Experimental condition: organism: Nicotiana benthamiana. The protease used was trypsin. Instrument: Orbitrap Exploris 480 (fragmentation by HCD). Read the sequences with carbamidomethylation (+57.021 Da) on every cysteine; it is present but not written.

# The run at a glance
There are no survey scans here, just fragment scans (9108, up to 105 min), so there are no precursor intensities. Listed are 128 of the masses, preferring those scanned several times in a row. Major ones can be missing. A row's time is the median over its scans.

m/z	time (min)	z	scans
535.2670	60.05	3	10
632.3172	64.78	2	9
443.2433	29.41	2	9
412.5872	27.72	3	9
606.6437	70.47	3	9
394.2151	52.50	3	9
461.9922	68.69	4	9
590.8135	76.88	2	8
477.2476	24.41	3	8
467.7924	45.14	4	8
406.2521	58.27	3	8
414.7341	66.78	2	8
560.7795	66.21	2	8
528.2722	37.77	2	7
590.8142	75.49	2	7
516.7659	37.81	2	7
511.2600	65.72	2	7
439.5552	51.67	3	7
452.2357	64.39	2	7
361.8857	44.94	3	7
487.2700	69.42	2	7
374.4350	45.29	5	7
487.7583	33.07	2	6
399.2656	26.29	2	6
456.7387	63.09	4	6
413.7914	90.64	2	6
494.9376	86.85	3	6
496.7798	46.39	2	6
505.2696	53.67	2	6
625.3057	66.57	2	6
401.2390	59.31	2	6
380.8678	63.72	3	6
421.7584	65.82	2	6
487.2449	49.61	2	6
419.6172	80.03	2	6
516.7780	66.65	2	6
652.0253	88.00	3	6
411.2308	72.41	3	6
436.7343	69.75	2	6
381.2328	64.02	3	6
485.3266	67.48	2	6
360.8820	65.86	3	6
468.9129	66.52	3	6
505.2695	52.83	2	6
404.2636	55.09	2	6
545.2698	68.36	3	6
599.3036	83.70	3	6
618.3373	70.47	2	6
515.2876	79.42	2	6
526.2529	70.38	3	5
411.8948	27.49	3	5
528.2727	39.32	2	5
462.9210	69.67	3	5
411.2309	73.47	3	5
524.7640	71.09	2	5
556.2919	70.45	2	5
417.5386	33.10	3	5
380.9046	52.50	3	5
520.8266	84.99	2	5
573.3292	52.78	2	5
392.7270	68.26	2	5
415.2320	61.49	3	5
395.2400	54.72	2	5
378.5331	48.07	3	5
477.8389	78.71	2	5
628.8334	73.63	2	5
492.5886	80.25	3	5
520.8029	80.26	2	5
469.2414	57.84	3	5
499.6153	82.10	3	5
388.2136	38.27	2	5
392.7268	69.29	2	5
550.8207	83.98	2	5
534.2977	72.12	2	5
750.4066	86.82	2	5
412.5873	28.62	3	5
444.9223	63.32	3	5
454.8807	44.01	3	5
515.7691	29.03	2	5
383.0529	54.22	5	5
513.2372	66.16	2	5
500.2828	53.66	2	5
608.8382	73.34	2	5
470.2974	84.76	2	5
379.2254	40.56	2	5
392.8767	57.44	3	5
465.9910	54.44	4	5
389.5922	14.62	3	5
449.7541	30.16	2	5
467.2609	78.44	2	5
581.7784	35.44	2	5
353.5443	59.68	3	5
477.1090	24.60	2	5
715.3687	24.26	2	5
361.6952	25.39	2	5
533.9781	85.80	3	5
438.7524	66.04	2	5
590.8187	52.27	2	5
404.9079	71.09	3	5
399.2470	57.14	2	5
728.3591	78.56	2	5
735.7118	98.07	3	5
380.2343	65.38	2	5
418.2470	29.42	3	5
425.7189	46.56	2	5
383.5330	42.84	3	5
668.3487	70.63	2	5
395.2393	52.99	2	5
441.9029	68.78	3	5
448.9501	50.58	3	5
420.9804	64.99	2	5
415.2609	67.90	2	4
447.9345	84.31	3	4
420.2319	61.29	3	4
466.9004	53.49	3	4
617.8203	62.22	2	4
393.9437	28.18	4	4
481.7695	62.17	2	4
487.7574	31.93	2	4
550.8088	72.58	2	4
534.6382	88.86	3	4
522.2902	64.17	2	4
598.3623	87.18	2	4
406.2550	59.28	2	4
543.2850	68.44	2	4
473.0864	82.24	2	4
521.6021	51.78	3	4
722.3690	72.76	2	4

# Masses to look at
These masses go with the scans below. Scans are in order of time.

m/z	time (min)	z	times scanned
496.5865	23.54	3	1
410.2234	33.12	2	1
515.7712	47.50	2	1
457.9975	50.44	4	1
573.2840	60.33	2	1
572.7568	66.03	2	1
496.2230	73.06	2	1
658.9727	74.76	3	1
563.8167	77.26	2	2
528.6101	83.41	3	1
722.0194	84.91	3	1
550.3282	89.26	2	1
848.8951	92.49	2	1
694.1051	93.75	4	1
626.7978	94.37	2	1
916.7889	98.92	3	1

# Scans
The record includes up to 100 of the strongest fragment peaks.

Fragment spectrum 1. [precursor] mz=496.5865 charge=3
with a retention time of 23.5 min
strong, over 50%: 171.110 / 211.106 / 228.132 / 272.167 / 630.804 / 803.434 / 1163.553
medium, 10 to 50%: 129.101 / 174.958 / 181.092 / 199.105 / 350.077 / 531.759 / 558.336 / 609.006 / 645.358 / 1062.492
What each peak is: [(272.167, "y2"), (558.336, "y5"), (645.358, "y6"), (803.434, "y8"), (1062.492, "y11"), (531.759, "y11++"), (1163.553, "y12"), (630.804, "y13++"), (228.132, "b2"), (211.106, "b2-NH3"), (171.110, "PT-CO internal"), (199.105, "PT internal")]
Call: VQPTSGDSASSAKPR
How sure: 0.99

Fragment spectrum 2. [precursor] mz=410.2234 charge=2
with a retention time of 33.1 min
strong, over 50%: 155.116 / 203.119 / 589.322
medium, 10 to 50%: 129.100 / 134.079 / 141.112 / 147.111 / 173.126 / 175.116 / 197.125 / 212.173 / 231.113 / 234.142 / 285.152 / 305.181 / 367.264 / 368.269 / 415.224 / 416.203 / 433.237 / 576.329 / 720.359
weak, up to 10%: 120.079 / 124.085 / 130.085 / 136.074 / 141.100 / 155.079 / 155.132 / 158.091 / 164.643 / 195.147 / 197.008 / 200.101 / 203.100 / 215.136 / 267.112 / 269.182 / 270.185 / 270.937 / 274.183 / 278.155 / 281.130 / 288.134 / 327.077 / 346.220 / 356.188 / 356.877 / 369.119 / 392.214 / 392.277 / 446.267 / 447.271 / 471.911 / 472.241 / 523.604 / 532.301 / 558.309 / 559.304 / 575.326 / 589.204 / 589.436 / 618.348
What each peak is: [(147.111, "y1"), (234.142, "y2"), (305.181, "y3"), (433.237, "y4"), (532.301, "y5"), (589.322, "y6"), (720.359, "y7"), (231.113, "b2"), (288.134, "b3"), (129.100, "y1-H2O"), (130.085, "y1-NH3"), (415.224, "y4-H2O"), (203.119, "a2"), (285.152, "GVQ internal"), (356.188, "GVQA internal")]
Call: VMGVQASK
How sure: 0.99

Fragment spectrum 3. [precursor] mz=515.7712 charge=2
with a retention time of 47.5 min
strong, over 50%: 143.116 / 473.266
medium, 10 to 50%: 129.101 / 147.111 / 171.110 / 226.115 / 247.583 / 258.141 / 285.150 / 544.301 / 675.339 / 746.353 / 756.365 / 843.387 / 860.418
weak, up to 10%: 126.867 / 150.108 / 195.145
What each peak is: [(147.111, "y1"), (473.266, "y4"), (544.301, "y5"), (675.339, "y6"), (860.418, "y8"), (171.110, "b2"), (285.150, "b3"), (129.101, "y1-H2O"), (843.387, "y8-NH3"), (143.116, "a2"), (226.115, "PQ internal")]
Call: GINAMAPQTK
How sure: 0.99

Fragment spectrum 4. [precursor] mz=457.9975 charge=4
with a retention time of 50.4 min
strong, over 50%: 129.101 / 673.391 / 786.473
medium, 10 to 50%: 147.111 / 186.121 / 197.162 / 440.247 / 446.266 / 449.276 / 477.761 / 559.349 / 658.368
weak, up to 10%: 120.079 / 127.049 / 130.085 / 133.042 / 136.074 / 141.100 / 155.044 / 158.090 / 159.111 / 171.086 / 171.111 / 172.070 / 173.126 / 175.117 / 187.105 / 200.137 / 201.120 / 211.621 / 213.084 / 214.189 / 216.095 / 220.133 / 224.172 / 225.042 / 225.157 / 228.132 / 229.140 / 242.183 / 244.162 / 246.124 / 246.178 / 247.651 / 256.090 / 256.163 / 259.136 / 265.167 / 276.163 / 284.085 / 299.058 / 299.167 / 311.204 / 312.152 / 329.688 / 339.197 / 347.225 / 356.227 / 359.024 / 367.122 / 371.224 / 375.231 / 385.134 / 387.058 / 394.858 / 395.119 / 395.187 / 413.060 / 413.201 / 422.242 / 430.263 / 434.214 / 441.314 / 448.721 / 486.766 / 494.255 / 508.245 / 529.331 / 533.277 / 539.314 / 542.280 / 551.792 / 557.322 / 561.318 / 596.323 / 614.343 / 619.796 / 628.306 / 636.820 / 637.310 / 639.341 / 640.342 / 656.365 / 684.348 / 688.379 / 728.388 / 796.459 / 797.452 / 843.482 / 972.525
What each peak is: [(147.111, "y1"), (246.178, "y2"), (347.225, "y3"), (561.318, "y5"), (658.368, "y6"), (329.688, "y6++"), (843.482, "y8"), (422.242, "y8++"), (972.525, "y9"), (486.766, "y9++"), (636.820, "y12++"), (242.183, "b2"), (371.224, "b3"), (557.322, "b5"), (614.343, "b6"), (728.388, "b7"), (129.101, "y1-H2O"), (130.085, "y1-NH3"), (477.761, "y9-H2O++"), (542.280, "y10-H2O++"), (628.306, "y12-NH3++"), (224.172, "b2-H2O"), (225.157, "b2-NH3"), (440.247, "b4-H2O"), (539.314, "b5-H2O"), (214.189, "a2"), (529.331, "a5"), (312.152, "PDV internal"), (413.201, "PDVT internal")]
Call: KIESVGNEEGKPDVTVK
How sure: 0.99

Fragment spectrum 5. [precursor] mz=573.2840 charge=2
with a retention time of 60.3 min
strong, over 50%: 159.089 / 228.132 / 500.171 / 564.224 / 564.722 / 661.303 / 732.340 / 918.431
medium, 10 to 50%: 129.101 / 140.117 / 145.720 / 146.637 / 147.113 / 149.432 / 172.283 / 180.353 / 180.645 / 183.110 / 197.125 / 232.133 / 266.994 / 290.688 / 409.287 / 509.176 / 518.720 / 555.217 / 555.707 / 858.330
What each peak is: [(147.113, "y1"), (661.303, "y7"), (732.340, "y8"), (918.431, "y9"), (228.132, "b2"), (129.101, "y1-H2O"), (159.089, "immonium W")]
Call: LNWASPGSGEK
How sure: 0.90

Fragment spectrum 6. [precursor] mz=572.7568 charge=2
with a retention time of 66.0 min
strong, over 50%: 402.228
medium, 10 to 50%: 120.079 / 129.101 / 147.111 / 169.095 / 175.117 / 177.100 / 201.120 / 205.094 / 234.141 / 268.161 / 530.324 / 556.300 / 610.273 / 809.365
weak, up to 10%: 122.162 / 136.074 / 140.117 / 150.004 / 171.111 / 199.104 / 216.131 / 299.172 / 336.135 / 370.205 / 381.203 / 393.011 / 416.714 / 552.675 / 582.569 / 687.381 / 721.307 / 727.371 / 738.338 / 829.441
What each peak is: [(147.111, "y1"), (234.141, "y2"), (381.203, "y3"), (610.273, "y6"), (738.338, "y7"), (809.365, "y8"), (205.094, "b2"), (336.135, "b3"), (129.101, "y1-H2O"), (216.131, "y2-H2O"), (721.307, "y7-NH3"), (177.100, "a2"), (120.079, "immonium F")]
Call: GFMAQGGDFSK
How sure: 0.99

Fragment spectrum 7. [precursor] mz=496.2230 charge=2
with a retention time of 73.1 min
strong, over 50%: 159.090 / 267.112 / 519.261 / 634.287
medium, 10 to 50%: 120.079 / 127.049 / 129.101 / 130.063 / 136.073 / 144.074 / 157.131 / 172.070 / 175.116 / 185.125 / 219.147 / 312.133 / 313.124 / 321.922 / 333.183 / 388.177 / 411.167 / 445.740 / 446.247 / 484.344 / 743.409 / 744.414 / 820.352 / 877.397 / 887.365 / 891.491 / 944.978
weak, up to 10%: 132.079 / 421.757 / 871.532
What each peak is: [(175.116, "y1"), (333.183, "y3"), (519.261, "y4"), (634.287, "y5"), (820.352, "y6"), (172.070, "b2"), (144.074, "a2"), (159.090, "immonium W")]
Call: NGWDWSAR
How sure: 0.99

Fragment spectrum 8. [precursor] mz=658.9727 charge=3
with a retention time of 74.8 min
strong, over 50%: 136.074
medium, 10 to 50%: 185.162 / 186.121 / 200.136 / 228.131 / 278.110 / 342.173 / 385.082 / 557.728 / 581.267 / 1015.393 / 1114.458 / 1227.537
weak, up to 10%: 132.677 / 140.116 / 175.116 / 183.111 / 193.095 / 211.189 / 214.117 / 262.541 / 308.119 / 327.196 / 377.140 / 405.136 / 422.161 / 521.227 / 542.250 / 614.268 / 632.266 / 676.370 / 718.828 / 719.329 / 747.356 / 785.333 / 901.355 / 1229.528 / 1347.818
What each peak is: [(542.250, "y4"), (785.333, "y6"), (1015.393, "y8"), (1114.458, "y9"), (557.728, "y9++"), (1227.537, "y10"), (614.268, "y10++"), (308.119, "b3"), (422.161, "b4"), (521.227, "b5"), (718.828, "y12-H2O++"), (719.329, "y12-NH3++"), (405.136, "b4-NH3"), (632.266, "b6-NH3"), (186.121, "NV-CO internal"), (200.136, "VQ-CO internal"), (214.117, "NV internal"), (228.131, "VQ internal"), (278.110, "YN internal"), (327.196, "VQV internal"), (342.173, "NVQ internal"), (136.074, "immonium Y")]
Call: SGYNVQVIVDDNEHEEK
How sure: 0.99

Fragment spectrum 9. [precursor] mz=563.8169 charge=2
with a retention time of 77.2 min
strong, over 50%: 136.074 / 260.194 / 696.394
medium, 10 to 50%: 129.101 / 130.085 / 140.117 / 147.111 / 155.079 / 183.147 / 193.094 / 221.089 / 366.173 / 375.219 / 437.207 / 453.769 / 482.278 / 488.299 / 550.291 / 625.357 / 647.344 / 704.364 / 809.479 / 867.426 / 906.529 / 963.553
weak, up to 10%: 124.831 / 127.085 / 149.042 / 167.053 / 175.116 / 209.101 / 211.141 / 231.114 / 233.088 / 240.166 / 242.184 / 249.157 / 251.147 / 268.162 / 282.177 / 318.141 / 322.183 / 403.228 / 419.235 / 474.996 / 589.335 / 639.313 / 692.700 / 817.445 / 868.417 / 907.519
What each peak is: [(147.111, "y1"), (260.194, "y2"), (375.219, "y3"), (488.299, "y4"), (625.357, "y5"), (696.394, "y6"), (809.479, "y7"), (906.529, "y8"), (453.769, "y8++"), (963.553, "y9"), (482.278, "y9++"), (221.089, "b2"), (318.141, "b3"), (639.313, "b6"), (867.426, "b8"), (129.101, "y1-H2O"), (130.085, "y1-NH3"), (242.184, "y2-H2O"), (193.094, "a2"), (127.085, "GP-CO internal"), (155.079, "GP internal"), (183.147, "PI-CO internal"), (209.101, "AH internal"), (211.141, "PI internal"), (251.147, "HI internal"), (268.162, "GPI internal"), (282.177, "PIA internal"), (322.183, "IAH internal"), (366.173, "HID internal"), (419.235, "PIAH internal"), (437.207, "AHID internal"), (647.344, "PIAHID internal"), (136.074, "immonium Y")]
Call: YGPIAHIDLK
How sure: 0.99

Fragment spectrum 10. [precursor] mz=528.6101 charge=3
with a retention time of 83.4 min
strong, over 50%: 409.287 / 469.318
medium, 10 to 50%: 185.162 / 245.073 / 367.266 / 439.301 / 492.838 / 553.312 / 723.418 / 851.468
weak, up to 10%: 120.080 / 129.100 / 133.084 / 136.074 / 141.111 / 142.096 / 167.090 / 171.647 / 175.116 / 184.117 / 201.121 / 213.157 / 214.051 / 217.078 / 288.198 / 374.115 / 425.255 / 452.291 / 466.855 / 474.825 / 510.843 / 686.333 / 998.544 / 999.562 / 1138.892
What each peak is: [(175.116, "y1"), (288.198, "y2"), (425.255, "y3"), (553.312, "y4"), (723.418, "y6"), (851.468, "y7"), (998.544, "y8"), (686.333, "y11++"), (213.157, "b2"), (185.162, "a2"), (374.115, "DEE internal"), (120.080, "immonium F")]
Call: LVDEEFQGIQHLR
How sure: 0.99

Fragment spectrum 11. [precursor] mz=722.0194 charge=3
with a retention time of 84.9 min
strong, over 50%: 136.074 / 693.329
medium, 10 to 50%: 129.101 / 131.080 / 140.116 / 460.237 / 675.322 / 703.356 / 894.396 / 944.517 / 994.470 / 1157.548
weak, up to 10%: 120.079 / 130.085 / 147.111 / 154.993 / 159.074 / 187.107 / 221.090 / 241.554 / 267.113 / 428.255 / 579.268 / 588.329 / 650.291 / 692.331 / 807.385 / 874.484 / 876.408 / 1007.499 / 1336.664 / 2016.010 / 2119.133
What each peak is: [(147.111, "y1"), (460.237, "y4"), (588.329, "y5"), (703.356, "y6"), (994.470, "y9"), (1157.548, "y10"), (159.074, "b2"), (579.268, "b5"), (807.385, "b7"), (894.396, "b8"), (1007.499, "b9"), (129.101, "y1-H2O"), (130.085, "y1-NH3"), (675.322, "b6-NH3"), (876.408, "b8-H2O"), (131.080, "a2"), (221.090, "YG internal"), (120.079, "immonium F"), (136.074, "immonium Y")]
Call: SAYEKLDSIYGSFDKPSEK
How sure: 0.99

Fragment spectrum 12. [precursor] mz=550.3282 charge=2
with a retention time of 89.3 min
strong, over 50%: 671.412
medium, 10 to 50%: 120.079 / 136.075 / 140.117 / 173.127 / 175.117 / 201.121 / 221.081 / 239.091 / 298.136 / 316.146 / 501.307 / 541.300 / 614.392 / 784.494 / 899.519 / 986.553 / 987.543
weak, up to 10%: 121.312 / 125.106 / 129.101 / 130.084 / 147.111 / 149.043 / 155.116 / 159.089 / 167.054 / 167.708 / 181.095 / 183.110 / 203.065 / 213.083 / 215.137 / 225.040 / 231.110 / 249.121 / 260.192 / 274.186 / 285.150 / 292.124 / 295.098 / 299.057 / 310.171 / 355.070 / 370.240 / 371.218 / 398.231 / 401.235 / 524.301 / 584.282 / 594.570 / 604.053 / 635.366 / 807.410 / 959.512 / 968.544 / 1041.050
What each peak is: [(175.117, "y1"), (274.186, "y2"), (501.307, "y4"), (614.392, "y5"), (671.412, "y6"), (784.494, "y7"), (899.519, "y8"), (986.553, "y9"), (201.121, "b2"), (316.146, "b3"), (370.240, "y3-NH3"), (968.544, "y9-H2O"), (183.110, "b2-H2O"), (298.136, "b3-H2O"), (173.127, "a2"), (203.065, "SD internal"), (285.150, "GLN internal")]
Call: LSDIGLNIVR
How sure: 0.98

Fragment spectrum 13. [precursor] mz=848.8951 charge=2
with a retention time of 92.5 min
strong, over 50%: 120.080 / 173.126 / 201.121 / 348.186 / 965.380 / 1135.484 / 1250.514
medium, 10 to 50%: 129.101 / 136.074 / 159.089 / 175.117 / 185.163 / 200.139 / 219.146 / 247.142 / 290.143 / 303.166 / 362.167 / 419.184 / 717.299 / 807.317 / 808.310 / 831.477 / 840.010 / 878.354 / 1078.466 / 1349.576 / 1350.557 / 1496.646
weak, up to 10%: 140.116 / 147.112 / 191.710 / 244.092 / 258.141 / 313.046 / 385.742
What each peak is: [(175.117, "y1"), (290.143, "y2"), (419.184, "y3"), (807.317, "y6"), (878.354, "y7"), (965.380, "y8"), (1078.466, "y9"), (1135.484, "y10"), (1250.514, "y11"), (1349.576, "y12"), (1496.646, "y13"), (201.121, "b2"), (348.186, "b3"), (173.126, "a2"), (219.146, "VF-CO internal"), (247.142, "VF internal"), (258.141, "GLS internal"), (362.167, "FVD internal"), (120.080, "immonium F"), (159.089, "immonium W")]
Call: TVFVDGLSASWDEDR
How sure: 0.99

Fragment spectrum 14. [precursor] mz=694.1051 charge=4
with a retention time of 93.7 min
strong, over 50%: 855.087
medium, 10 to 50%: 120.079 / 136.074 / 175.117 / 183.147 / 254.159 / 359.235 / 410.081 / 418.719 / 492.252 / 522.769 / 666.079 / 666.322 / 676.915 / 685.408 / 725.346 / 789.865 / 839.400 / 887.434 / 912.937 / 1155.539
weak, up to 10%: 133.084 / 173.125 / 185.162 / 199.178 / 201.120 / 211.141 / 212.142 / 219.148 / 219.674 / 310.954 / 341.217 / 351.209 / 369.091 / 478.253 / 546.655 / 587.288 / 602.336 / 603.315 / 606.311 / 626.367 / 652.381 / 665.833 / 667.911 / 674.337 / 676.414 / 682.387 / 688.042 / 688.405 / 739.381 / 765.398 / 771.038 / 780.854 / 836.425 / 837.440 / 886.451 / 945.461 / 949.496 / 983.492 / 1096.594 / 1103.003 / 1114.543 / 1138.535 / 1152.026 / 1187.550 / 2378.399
What each peak is: [(175.117, "y1"), (359.235, "y3"), (674.337, "y6"), (945.461, "y8"), (522.769, "y9++"), (587.288, "y10++"), (725.346, "y12++"), (789.865, "y13++"), (839.400, "y14++"), (912.937, "y15++"), (1155.539, "y20++"), (855.087, "y22+++"), (887.434, "y23+++"), (211.141, "b2"), (1096.594, "b10"), (780.854, "y13-H2O++"), (183.147, "a2"), (254.159, "PR internal"), (351.209, "PPR internal"), (602.336, "PPRPPG internal"), (120.079, "immonium F"), (136.074, "immonium Y")]
Call: IPPRPPGYAFVEFEEVRDAEDAIR
How sure: 0.99

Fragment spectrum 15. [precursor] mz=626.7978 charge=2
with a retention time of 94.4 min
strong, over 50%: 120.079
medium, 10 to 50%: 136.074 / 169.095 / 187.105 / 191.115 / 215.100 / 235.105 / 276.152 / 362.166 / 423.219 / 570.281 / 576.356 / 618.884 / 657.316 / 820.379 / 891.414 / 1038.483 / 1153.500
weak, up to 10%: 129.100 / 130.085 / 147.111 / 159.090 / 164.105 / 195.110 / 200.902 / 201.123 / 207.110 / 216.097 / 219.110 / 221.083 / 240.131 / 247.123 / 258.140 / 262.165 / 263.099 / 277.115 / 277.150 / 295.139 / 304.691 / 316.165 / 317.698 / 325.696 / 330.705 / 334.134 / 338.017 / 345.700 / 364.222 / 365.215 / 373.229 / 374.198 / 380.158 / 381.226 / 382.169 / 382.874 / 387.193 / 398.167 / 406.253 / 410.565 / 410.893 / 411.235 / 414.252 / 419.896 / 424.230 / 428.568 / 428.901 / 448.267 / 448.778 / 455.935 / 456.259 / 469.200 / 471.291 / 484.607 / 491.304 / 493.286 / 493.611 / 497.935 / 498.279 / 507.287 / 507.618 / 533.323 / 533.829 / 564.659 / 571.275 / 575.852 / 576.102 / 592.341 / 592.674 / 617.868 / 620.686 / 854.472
What each peak is: [(147.111, "y1"), (276.152, "y2"), (423.219, "y3"), (570.281, "y4"), (657.316, "y5"), (820.379, "y6"), (891.414, "y7"), (1038.483, "y8"), (1153.500, "y9"), (215.100, "b2"), (362.166, "b3"), (129.100, "y1-H2O"), (130.085, "y1-NH3"), (258.140, "y2-H2O"), (187.105, "a2"), (191.115, "FA-CO internal"), (207.110, "AY-CO internal"), (219.110, "FA internal"), (235.105, "AY internal"), (263.099, "DF internal"), (277.115, "FE internal"), (295.139, "FF internal"), (334.134, "DFA internal"), (380.158, "YSF-H2O internal"), (382.169, "FAY internal"), (398.167, "YSF internal"), (469.200, "FAYS internal"), (120.079, "immonium F"), (136.074, "immonium Y")]
Call: VDFAYSFFEK
How sure: 0.99

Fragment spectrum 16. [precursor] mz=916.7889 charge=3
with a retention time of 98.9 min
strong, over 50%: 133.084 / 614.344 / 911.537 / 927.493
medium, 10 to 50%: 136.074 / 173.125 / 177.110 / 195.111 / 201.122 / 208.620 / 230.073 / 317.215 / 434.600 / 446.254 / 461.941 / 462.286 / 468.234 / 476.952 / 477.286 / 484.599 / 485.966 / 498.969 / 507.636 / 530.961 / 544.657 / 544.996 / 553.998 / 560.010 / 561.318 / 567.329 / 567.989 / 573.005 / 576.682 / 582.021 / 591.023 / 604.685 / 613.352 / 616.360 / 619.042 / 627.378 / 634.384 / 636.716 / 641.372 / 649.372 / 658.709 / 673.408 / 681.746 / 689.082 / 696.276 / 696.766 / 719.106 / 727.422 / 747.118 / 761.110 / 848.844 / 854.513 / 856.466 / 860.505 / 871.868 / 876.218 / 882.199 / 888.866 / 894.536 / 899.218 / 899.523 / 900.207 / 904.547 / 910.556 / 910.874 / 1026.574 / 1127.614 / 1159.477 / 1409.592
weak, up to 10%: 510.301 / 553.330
What each peak is: [(317.215, "y3"), (446.254, "y4"), (614.344, "y6"), (727.422, "y7"), (856.466, "y8"), (927.493, "y9"), (1026.574, "y10"), (1127.614, "y11"), (230.073, "b2"), (1159.477, "b10"), (696.276, "b12-H2O++"), (696.766, "b12-NH3++"), (136.074, "immonium Y")]
Call: NDDEDAKEELYSLVTVAEIPAEGLK
How sure: 0.90

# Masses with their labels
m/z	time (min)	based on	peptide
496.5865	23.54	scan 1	VQPTSGDSASSAKPR
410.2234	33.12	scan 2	VMGVQASK
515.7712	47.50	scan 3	GINAMAPQTK
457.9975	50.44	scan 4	KIESVGNEEGKPDVTVK
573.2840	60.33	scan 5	LNWASPGSGEK
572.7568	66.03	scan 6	GFMAQGGDFSK
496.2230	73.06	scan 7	NGWDWSAR
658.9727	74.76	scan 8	SGYNVQVIVDDNEHEEK
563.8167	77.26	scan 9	YGPIAHIDLK
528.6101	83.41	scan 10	LVDEEFQGIQHLR
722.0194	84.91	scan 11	SAYEKLDSIYGSFDKPSEK
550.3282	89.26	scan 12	LSDIGLNIVR
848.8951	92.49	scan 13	TVFVDGLSASWDEDR
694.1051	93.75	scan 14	IPPRPPGYAFVEFEEVRDAEDAIR
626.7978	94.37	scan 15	VDFAYSFFEK
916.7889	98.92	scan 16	NDDEDAKEELYSLVTVAEIPAEGLK